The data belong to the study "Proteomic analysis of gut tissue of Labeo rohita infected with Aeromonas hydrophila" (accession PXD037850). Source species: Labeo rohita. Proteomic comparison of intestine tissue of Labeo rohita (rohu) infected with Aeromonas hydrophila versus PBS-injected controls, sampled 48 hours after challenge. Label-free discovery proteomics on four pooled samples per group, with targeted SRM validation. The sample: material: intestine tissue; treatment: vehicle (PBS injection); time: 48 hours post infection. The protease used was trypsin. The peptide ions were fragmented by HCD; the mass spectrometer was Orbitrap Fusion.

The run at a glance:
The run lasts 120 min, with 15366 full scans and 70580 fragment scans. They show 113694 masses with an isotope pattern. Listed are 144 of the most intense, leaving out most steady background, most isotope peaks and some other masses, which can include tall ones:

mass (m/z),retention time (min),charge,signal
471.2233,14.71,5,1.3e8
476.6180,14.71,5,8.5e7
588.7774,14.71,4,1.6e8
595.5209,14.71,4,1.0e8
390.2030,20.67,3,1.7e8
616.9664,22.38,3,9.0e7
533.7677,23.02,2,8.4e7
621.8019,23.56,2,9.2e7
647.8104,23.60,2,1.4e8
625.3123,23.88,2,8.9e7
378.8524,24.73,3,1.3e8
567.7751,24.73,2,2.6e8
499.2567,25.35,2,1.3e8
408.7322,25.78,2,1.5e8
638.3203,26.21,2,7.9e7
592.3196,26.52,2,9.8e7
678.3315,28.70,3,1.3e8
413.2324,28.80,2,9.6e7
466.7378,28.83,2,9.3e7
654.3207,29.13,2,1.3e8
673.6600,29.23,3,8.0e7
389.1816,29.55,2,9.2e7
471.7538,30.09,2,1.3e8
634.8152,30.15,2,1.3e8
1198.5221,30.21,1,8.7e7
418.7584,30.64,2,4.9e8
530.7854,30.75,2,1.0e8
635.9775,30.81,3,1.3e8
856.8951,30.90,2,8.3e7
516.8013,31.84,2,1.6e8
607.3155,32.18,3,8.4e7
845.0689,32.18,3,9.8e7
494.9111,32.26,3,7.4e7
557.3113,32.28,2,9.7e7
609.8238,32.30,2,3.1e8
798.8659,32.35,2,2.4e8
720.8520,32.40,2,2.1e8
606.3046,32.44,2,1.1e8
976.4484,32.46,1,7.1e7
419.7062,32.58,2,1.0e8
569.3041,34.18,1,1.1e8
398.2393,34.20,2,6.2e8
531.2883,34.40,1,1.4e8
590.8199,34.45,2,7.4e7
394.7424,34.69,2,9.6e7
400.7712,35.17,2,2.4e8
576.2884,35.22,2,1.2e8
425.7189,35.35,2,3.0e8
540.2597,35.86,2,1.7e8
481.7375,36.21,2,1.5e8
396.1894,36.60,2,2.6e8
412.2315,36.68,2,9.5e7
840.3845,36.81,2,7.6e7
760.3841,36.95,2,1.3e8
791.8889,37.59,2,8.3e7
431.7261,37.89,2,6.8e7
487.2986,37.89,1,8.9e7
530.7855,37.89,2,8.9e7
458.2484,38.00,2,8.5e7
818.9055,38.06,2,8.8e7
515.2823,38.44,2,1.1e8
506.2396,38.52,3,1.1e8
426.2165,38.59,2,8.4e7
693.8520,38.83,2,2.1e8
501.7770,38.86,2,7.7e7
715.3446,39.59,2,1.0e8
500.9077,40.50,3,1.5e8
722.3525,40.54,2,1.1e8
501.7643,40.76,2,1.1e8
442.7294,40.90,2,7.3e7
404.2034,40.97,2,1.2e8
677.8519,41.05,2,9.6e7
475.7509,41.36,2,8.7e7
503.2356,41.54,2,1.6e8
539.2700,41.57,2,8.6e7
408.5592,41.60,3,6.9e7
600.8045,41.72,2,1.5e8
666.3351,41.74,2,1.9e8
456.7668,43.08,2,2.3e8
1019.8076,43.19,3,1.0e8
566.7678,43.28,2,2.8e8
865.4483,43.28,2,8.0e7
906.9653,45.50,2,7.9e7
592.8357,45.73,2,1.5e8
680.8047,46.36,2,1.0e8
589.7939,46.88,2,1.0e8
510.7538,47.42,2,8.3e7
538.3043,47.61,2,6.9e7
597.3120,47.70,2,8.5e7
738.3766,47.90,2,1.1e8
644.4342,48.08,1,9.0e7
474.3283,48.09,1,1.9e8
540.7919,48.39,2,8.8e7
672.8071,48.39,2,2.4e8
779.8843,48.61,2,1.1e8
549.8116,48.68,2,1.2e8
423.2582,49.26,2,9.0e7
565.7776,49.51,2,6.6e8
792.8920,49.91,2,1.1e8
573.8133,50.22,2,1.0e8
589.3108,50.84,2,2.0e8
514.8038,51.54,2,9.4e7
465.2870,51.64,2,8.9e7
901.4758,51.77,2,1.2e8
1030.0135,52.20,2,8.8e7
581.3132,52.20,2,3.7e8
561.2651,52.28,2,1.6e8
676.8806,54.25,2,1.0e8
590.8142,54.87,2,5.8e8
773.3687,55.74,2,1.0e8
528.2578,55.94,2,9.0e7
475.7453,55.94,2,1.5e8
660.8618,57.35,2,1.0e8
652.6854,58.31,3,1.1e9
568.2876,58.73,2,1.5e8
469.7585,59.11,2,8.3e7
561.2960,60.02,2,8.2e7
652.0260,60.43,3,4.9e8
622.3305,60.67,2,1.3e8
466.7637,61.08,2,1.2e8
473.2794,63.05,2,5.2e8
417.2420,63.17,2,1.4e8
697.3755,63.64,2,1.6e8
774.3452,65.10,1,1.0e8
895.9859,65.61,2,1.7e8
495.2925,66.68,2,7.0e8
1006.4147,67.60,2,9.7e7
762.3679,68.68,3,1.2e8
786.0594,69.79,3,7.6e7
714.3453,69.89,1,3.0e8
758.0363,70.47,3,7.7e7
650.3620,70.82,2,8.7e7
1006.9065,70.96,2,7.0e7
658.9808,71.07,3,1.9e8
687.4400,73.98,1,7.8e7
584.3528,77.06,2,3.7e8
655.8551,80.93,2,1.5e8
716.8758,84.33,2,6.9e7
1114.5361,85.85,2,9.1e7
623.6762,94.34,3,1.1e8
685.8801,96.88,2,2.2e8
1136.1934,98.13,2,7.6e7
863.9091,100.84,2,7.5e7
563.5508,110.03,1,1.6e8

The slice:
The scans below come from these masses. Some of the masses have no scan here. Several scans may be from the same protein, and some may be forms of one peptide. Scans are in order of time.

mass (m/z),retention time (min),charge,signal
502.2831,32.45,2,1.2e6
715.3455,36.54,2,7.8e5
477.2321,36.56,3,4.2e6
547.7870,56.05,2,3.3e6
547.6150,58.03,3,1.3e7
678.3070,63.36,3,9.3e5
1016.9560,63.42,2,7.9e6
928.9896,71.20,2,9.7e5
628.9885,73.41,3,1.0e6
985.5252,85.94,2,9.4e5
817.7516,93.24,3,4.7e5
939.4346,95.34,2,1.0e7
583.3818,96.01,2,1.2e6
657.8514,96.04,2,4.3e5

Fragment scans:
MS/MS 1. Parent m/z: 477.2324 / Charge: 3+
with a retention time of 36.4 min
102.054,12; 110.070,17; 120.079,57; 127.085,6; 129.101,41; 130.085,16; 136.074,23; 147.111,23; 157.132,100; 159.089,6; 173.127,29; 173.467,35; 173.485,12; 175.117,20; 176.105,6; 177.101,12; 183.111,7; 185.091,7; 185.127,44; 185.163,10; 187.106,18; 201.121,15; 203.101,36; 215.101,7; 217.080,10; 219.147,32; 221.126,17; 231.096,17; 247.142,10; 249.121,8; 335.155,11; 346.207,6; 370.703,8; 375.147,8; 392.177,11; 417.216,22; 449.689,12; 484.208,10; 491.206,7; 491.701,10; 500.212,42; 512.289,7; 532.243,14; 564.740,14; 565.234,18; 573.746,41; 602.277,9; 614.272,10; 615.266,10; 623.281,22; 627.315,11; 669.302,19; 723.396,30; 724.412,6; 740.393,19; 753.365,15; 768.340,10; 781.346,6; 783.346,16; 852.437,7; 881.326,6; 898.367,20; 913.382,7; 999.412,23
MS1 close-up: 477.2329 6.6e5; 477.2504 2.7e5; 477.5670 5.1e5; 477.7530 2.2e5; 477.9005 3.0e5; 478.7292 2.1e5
What each peak is: y1+ +R 175.12 | y3+ +NQ 417.22 | y4+ +D 532.24 | y5+ +H 669.30 | y5++ 335.16 | y6+ +N 783.35 | y6++ 392.18 | y7+ +D 898.37 | y7++ 449.69 | y8+ +T 999.41 | y8++ 500.21 | y9++ +F 573.75 | y10++ +V 623.28 | b2+ +AL 185.13 | y8-H2O++ 491.21 | y8-NH3++ 491.70 | y9-H2O++ 564.74 | y9-NH3++ 565.23 | y10-H2O++ 614.27 | a2+ 157.13 | int(TD) 217.08 | int(VF-CO) 219.15 | int(FT-CO) 221.13 | int(VF) 247.14 | int(FT) 249.12 | immonium H 110.07 | immonium F 120.08
Likeliest peptide: ALVFTDNHDNQR (very high, 99%)
From: a variant or close relative of Alpha-amylase (H4Q32_003947, A0ABQ8MX98)

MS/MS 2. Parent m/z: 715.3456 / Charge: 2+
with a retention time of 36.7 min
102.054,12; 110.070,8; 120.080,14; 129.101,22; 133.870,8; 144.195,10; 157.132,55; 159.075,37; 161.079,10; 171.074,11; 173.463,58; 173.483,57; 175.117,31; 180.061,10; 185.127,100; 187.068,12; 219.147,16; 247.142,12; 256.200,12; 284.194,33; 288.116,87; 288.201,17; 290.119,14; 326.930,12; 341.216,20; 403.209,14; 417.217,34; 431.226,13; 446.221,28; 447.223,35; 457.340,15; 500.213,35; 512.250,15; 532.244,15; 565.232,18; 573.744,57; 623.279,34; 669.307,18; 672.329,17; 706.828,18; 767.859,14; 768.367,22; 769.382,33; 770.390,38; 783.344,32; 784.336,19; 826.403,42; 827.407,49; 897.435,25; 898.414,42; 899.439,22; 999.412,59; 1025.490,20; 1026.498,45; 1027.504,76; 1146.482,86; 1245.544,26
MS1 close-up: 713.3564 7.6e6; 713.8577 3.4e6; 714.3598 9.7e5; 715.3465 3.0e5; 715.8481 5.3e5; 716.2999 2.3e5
The same neutral mass as scan 1, in a different charge state and at about the same time. Shared peaks include that scan's y3+, y4+, y5+, y6+, y8+, y8++, y9++ and y10++.
What each peak is: y1+ +R 175.12 | y3+ +NQ 417.22 | y4+ +D 532.24 | y5+ +H 669.31 | y6+ +N 783.34 | y8+ +TD 999.41 | y8++ 500.21 | y9+ +F 1146.48 | y9++ 573.74 | y10+ +V 1245.54 | y10++ 623.28 | b2+ +AL 185.13 | b3+ +V 284.19 | y9-NH3++ 565.23 | a2+ 157.13 | a3+ 256.20 | prec-NH3++ 706.83 | int(VF-CO) 219.15 | int(VF) 247.14 | immonium H 110.07 | immonium F 120.08
Likeliest peptide: ALVFTDNHDNQR (very high, 99%)
From: a variant or close relative of Alpha-amylase (H4Q32_003947, A0ABQ8MX98)

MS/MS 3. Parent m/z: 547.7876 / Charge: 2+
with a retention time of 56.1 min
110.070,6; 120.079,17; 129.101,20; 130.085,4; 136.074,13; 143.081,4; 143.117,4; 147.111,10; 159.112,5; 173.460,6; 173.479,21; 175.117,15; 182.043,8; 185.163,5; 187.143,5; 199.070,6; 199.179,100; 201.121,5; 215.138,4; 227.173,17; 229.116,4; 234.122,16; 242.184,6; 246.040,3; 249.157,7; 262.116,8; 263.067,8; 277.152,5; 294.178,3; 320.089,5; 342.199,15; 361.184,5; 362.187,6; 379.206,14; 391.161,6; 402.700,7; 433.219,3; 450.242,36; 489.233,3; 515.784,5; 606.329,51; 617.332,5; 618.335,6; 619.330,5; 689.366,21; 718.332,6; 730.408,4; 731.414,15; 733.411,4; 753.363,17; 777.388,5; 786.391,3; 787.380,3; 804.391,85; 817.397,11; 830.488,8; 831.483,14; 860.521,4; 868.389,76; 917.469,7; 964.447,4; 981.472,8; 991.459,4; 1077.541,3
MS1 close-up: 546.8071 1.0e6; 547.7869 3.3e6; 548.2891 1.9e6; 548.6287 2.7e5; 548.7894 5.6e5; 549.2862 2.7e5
What each peak is: y1+ +R 175.12 | y3+ +GF 379.21 | y4+ +A 450.24 | y6+ +GV 606.33 | y7+ +M(ox) 753.36 | y8+ +D 868.39 | y9+ +I 981.47 | b2+ +LI 227.17 | b3+ +D 342.20 | b4+ +M(ox) 489.23 | y4-NH3+ 433.22 | y7-CH4SO+ 689.37 | y8-CH4SO+ 804.39 | y9-NH3+ 964.45 | a2+ 199.18 | prec-CH4SO++ 515.78 | int(ID-CO) 201.12 | int(ID) 229.12 | int(DM(ox)) 263.07 | int(DM(ox)G) 320.09 | immonium F 120.08
Likeliest peptide: LIDM(ox)GVAGFR (very high, 99%)
From: Alpha-amylase (H4Q32_003947, A0ABQ8MX98)

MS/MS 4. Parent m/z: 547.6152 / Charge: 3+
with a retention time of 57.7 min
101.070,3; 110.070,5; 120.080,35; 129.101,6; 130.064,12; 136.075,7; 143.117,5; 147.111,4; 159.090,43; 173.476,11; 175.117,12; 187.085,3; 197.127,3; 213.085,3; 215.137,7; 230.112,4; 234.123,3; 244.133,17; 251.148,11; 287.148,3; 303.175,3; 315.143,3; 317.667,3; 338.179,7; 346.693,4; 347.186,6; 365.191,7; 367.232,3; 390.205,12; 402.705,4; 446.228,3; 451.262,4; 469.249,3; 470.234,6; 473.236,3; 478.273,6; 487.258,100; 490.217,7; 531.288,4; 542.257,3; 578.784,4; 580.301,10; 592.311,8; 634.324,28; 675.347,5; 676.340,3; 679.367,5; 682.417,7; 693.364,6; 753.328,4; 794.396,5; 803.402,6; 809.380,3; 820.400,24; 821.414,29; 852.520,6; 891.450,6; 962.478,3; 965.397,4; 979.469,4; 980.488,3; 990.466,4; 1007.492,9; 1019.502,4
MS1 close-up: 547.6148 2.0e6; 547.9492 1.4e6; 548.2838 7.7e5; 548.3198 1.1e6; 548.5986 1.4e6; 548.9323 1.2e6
What each peak is: y1+ +R 175.12 | y3+ +GA 303.18 | y4+ +S 390.21 | y5+ +P 487.26 | y5++ 244.13 | y6+ +F 634.32 | y6++ 317.67 | y7+ +W 820.40 | b2+ +LH 251.15 | b3+ +N 365.19 | b4+ +L 478.27 | b5+ +N 592.31 | b6+ +T 693.36 | b6++ 347.19 | b7+ +Q 821.41 | b8+ +W 1007.49 | y5-H2O+ 469.25 | y5-NH3+ 470.23 | b6-H2O+ 675.35 | b6-NH3+ 676.34 | b6-H2O++ 338.18 | b7-H2O+ 803.40 | b7-NH3++ 402.71 | b8-NH3+ 990.47 | int(TQ) 230.11 | int(QW-CO) 287.15 | int(QW) 315.14 | immonium Q 101.07 | immonium H 110.07 | immonium F 120.08 | immonium W 159.09
Likeliest peptide: LHNLNTQWFPSGAR (very high, 99%)
From: Alpha-amylase (H4Q32_003947, A0ABQ8MX98)

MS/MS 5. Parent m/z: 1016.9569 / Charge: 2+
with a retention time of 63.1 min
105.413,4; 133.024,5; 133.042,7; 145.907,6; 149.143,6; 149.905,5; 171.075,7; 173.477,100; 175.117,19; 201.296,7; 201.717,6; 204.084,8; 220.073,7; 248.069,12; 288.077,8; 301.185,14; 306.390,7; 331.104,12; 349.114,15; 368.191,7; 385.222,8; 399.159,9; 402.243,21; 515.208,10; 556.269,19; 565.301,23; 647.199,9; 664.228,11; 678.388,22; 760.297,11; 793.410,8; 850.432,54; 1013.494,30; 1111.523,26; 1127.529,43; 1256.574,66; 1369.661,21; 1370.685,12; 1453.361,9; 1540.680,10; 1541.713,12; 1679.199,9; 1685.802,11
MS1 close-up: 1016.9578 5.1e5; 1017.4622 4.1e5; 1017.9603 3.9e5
What each peak is: y1+ +R 175.12 | y3+ +QV 402.24 | y4+ +Y 565.30 | y5+ +I 678.39 | y6+ +D 793.41 | y7+ +G 850.43 | y8+ +Y 1013.49 | y9+ +N 1127.53 | y10+ +E 1256.57 | y11+ +I 1369.66 | b2+ +C(cam)S 248.07 | b3+ +T 349.11 | b7+ 664.23 | b3-H2O+ 331.10 | b7-NH3+ 647.20 | a1+ 133.04 | a2+ 220.07
Likeliest peptide: C(cam)STGSGNIENYGDIYQVR (very high, 99%)
From: Alpha-amylase (H4Q32_003947, A0ABQ8MX98)

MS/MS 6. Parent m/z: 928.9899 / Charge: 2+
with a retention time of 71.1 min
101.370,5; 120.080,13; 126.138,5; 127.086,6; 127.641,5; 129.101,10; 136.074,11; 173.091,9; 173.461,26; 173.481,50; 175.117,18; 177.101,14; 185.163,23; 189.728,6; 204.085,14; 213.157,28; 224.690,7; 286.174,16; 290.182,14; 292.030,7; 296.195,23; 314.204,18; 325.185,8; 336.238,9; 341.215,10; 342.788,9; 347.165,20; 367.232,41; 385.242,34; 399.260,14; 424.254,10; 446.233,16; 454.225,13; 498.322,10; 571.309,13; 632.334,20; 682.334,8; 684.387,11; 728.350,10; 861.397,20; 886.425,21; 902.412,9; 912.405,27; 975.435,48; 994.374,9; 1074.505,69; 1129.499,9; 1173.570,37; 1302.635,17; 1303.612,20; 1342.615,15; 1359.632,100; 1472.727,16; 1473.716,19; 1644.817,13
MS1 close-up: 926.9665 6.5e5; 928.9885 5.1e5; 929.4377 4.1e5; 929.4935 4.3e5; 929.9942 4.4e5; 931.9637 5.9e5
What each peak is: y1+ +R 175.12 | y3+ +GD 347.17 | y4+ +V 446.23 | y6+ +SV 632.33 | y8+ +ND 861.40 | y9+ +N 975.44 | y10+ +V 1074.51 | y11+ +V 1173.57 | y12+ +E 1302.64 | y13+ +G 1359.63 | y14+ +I 1472.73 | y16+ +TA 1644.82 | b2+ +LV 213.16 | b3+ +T 314.20 | b4+ +A 385.24 | b5+ +I 498.32 | b7+ +GE 684.39 | y13-NH3+ 1342.62 | y14-NH3++ 728.35 | b3-H2O+ 296.20 | b4-H2O+ 367.23 | a2+ 185.16 | int(TA) 173.09 | int(TAI) 286.17
Likeliest peptide: LVTAIGEVVNNDSVVGDR (very high, 99%)
From: Alpha-1,4 glucan phosphorylase (ROHU_024098, A0A498MJP2)

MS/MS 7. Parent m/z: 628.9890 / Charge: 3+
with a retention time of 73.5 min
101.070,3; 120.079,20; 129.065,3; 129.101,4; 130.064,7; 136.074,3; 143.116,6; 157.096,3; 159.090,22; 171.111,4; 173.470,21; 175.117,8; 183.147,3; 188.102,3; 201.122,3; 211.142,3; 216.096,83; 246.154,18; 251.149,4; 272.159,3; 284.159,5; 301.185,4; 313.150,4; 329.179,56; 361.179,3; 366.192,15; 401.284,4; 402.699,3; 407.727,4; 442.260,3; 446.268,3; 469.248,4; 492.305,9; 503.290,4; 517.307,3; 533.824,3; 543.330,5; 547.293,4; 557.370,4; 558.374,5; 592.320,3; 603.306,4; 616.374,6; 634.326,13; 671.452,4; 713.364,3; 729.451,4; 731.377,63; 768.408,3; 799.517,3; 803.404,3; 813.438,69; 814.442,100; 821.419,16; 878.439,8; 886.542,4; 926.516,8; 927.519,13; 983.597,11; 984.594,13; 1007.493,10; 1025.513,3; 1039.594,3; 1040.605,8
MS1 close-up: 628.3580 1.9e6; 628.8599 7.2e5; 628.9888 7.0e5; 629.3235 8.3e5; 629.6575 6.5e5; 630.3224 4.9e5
Compared with scan 4, the neutral mass is about 244.12 Da heavier. The peaks in common include scan 4's b2+, b5+, b7+ and b8+. Shifted by that mass, divided by the ion's charge: that scan's y3+ to 547.29 (y5+ here), y4+ to 634.33 (y6+ here), y5+ to 731.38 (y7+ here), y5++ to 366.19 (y7++ here), y6+ to 878.44 (y8+ here).
What each peak is: y5+ 547.29 | y6+ +S 634.33 | y7+ +P 731.38 | y7++ 366.19 | y8+ +F 878.44 | b2+ +LH 251.15 | b5+ +NLN 592.32 | b7+ +TQ 821.42 | b8+ +W 1007.49 | y7-H2O+ 713.36 | b7-H2O+ 803.40 | b7-NH3++ 402.70 | int(SGA) 216.10 | int(PSGA) 313.15 | int(LNT) 329.18 | int(PSGAR) 469.25 | immonium Q 101.07 | immonium F 120.08 | immonium W 159.09
Likeliest peptide: LHNLNTQWFPSGARPF (high, 90%)
From: Alpha-amylase (H4Q32_003947, A0ABQ8MX98)

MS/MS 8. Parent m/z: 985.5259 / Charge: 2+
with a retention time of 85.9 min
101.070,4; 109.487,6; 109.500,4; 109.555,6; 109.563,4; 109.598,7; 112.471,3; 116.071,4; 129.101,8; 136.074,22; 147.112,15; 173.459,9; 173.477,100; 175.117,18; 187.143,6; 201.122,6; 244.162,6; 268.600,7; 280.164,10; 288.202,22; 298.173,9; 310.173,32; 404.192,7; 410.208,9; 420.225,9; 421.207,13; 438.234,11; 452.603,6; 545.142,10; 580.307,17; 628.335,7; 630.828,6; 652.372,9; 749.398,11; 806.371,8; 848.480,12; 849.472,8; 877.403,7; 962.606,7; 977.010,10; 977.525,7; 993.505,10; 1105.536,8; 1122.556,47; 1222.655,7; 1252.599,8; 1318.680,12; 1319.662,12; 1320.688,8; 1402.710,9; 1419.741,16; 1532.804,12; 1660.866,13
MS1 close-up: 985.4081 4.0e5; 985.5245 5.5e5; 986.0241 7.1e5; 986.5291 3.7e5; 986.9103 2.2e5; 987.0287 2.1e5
What each peak is: y1+ +K 147.11 | y2+ +Y 310.17 | y3+ +Q 438.23 | y5+ +TL 652.37 | y7+ +PV 848.48 | y8+ +E 977.53 | b4+ 410.21 | b7+ +PLE 749.40 | b9+ +MI 993.51 | b10+ +E 1122.56 | b12+ +PV 1318.68 | b13+ +T 1419.74 | b14+ +L 1532.80 | b15+ +Q 1660.87 | y1-H2O+ 129.10 | y3-H2O+ 420.23 | y3-NH3+ 421.21 | b10-NH3+ 1105.54 | b13-NH3+ 1402.71 | prec-NH3++ 977.01 | int(VT) 201.12 | int(PVT-H2O) 280.16 | int(PVT) 298.17 | immonium Q 101.07 | immonium Y 136.07
Likeliest peptide: VN(-nh3)GRPLEMIEPVTLQYK (moderate, 70%) / another sequence or form (very low, 30%)
From: Small ribosomal subunit protein uS9 (ROHU_030328, A0A498LS35), if the peptide is right

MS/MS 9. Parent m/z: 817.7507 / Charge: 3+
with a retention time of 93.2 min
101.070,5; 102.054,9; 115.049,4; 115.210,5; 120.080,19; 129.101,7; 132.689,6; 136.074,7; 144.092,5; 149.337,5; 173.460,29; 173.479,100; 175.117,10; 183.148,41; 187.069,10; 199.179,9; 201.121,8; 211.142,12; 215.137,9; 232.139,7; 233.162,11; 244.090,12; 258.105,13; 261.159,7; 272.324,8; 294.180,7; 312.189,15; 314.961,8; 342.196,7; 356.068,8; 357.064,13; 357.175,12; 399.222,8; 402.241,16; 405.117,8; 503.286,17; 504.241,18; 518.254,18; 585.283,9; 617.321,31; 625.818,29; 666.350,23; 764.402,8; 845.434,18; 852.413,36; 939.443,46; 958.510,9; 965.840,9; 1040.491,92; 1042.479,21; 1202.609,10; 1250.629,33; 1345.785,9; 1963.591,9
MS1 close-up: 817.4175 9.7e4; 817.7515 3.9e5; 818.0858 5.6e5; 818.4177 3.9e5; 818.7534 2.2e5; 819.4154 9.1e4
What each peak is: y1+ +R 175.12 | y2+ +G 232.14 | y4+ +GL 402.24 | y5+ +T 503.29 | y6+ +Y 666.35 | y8+ +GE 852.41 | y9+ +S 939.44 | y10+ +T 1040.49 | y12+ +PI 1250.63 | y12++ 625.82 | b2+ +IF 261.16 | b4+ +QE 518.25 | b5+ +V 617.32 | b7+ +ID 845.43 | b8+ +L 958.51 | a2+ 233.16 | int(GG) 115.05 | int(PI-CO) 183.15 | int(GE) 187.07 | int(PI) 211.14 | int(IT) 215.14 | int(GGE) 244.09 | int(QE) 258.11 | int(PIT-H2O) 294.18 | int(PIT) 312.19 | int(EVI) 342.20 | int(QEV) 357.18 | int(IDLG) 399.22 | int(FQEV) 504.24 | int(PITSGE) 585.28 | immonium Q 101.07 | immonium E 102.05 | immonium F 120.08 | immonium Y 136.07
Likeliest peptide: IFQEVIDLGGEPITSGEYTGLGR (low, 50%) / IFQEVIDLGGEPITSGEYTGIGR (low, 50%)
I/L variants: identical fragment masses.
From: Alpha-amylase (H4Q32_003947, A0ABQ8MX98)

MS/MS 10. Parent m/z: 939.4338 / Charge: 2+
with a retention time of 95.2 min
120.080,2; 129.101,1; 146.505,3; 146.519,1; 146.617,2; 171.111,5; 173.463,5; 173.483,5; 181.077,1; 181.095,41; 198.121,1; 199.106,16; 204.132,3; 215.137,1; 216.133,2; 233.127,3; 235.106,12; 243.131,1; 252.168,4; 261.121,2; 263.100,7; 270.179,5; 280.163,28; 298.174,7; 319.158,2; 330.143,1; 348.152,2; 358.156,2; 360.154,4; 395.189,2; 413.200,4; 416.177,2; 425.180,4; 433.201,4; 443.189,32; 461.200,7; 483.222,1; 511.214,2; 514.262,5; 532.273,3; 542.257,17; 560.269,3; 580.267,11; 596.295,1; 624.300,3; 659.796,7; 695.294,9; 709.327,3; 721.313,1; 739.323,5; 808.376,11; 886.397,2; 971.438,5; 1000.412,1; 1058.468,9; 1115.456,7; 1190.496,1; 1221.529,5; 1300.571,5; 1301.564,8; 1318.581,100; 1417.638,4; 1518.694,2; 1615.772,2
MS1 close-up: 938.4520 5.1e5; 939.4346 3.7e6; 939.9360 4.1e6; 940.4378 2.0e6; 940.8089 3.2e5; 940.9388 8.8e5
What each peak is: y2+ +GK 204.13 | y3+ +D 319.16 | y4+ +N 433.20 | y5+ +F 580.27 | y6+ +D 695.29 | y7+ +L 808.38 | y8+ +Y 971.44 | y9+ +S 1058.47 | y10+ +Y 1221.53 | y11+ +P 1318.58 | y11++ 659.80 | y12+ +V 1417.64 | y12++ 709.33 | y13+ +T 1518.69 | b2+ +DF 263.10 | b3+ +P 360.15 | b4+ +T 461.20 | b5+ +V 560.27 | y1-H2O+ 129.10 | y4-NH3+ 416.18 | y11-H2O+ 1300.57 | y11-NH3+ 1301.56 | b4-H2O+ 443.19 | b5-H2O+ 542.26 | a2+ 235.11 | a5+ 532.27 | int(PT-CO) 171.11 | int(PT-H2O) 181.10 | int(PT) 199.11 | int(PY-CO) 233.13 | int(PY) 261.12 | int(PTV-H2O) 280.16 | int(PTV) 298.17 | int(PYS-H2O) 330.14 | int(PYS) 348.15 | int(PYSY) 511.21 | int(PYSYL) 624.30 | int(PYSYLD) 739.32 | immonium F 120.08
Likeliest peptide: DFPTVPYSYLDFNDGK (very high, 99%)
From: Alpha-amylase (H4Q32_003947, A0ABQ8MX98)

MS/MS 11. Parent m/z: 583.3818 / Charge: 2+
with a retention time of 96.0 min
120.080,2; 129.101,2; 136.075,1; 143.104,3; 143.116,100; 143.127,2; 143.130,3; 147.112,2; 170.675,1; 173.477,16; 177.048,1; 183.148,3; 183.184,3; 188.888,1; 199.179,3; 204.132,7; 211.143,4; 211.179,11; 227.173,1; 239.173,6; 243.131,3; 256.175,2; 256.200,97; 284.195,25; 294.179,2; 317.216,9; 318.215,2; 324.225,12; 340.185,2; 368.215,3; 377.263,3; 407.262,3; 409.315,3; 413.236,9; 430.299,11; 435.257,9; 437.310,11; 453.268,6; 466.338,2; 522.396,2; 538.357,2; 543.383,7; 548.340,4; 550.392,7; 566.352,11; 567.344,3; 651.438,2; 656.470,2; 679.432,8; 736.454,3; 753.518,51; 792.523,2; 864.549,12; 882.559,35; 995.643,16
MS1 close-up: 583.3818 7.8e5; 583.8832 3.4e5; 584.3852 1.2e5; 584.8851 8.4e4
What each peak is: y1+ +K 147.11 | y2+ +G 204.13 | y3+ +L 317.22 | y4+ +L 430.30 | y5+ +L 543.38 | y6+ +L 656.47 | y7+ +P 753.52 | y7++ 377.26 | y8+ +E 882.56 | y9+ +L 995.64 | b2+ +(cam)-LL 284.20 | b3+ +E 413.24 | b6+ +PLL 736.45 | y1-H2O+ 129.10 | y8-H2O+ 864.55 | a1+ 143.12 | a2+ 256.20 | int(PL-CO) 183.15 | int(LL-CO) 199.18 | int(PL) 211.14 | int(LL) 227.17 | int(LE) 243.13 | int(PLL) 324.23 | int(LEP) 340.19 | int(PLLL) 437.31 | int(LEPL) 453.27 | int(PLLLL) 550.39
Likeliest peptide: (cam)-LLEPLLLLGK (high, 85%) / another sequence or form (very low, 15%)
From: Small ribosomal subunit protein uS9 (ROHU_030328, A0A498LS35)

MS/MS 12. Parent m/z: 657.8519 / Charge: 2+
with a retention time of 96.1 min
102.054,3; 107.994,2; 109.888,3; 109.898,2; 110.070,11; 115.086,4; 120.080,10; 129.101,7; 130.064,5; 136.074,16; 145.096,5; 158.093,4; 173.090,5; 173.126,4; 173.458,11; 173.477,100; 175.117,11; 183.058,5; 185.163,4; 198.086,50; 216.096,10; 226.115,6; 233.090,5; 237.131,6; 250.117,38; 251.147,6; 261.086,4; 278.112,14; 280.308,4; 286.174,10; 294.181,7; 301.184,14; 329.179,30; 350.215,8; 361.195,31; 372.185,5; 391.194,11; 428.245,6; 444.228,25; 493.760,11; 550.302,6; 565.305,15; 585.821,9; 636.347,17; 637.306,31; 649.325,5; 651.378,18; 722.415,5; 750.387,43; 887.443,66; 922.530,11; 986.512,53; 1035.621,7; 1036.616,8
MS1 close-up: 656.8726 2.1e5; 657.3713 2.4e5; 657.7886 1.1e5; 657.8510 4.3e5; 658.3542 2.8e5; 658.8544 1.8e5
What each peak is: y1+ +R 175.12 | y2+ +W 361.20 | y4+ +FE 637.31 | y5+ +L 750.39 | y6+ +H 887.44 | y6++ 444.23 | y7+ +V 986.51 | y7++ 493.76 | y8++ +I 550.30 | y9++ +A 585.82 | b2+ +(carb)-TA 216.10 | b3+ +I 329.18 | b4+ +V 428.25 | b5+ +H 565.31 | y1-NH3+ 158.09 | b2-H2O+ 198.09 | a3+ 301.18 | prec-NH3++ 649.33 | int(VH) 237.13 | int(HL) 251.15 | int(IVH) 350.22 | immonium E 102.05 | immonium H 110.07 | immonium F 120.08
Likeliest peptide: (carb)-TAIVHLFEWR (high, 90%)
From: Alpha-amylase (H4Q32_003947, A0ABQ8MX98)

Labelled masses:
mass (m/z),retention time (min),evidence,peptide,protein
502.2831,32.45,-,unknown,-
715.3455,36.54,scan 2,ALVFTDNHDNQR,a variant or close relative of Alpha-amylase (A0ABQ8MX98)
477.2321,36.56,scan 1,ALVFTDNHDNQR,a variant or close relative of Alpha-amylase (A0ABQ8MX98)
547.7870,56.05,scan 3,LIDM(ox)GVAGFR,Alpha-amylase (A0ABQ8MX98)
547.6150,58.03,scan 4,LHNLNTQWFPSGAR,Alpha-amylase (A0ABQ8MX98)
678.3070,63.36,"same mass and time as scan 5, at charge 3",C(cam)STGSGNIENYGDIYQVR,Alpha-amylase (A0ABQ8MX98)
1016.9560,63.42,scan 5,C(cam)STGSGNIENYGDIYQVR,Alpha-amylase (A0ABQ8MX98)
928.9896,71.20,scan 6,LVTAIGEVVNNDSVVGDR,"Alpha-1,4 glucan phosphorylase (A0A498MJP2)"
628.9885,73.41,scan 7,LHNLNTQWFPSGARPF,Alpha-amylase (A0ABQ8MX98)
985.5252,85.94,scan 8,VN(-nh3)GRPLEMIEPVTLQYK (uncertain),"Small ribosomal subunit protein uS9 (A0A498LS35), if the peptide is right"
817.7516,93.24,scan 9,IFQEVIDLGGEPITSGEYTGLGR (I or L uncertain),Alpha-amylase (A0ABQ8MX98)
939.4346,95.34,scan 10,DFPTVPYSYLDFNDGK,Alpha-amylase (A0ABQ8MX98)
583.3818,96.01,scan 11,(cam)-LLEPLLLLGK,Small ribosomal subunit protein uS9 (A0A498LS35)
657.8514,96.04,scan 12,(carb)-TAIVHLFEWR,Alpha-amylase (A0ABQ8MX98)

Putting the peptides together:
- Scans 1, 2, 3, 4, 5, 7, 9, 10 and 12: 8 peptides of Alpha-amylase (H4Q32_003947, A0ABQ8MX98) or of its close relatives.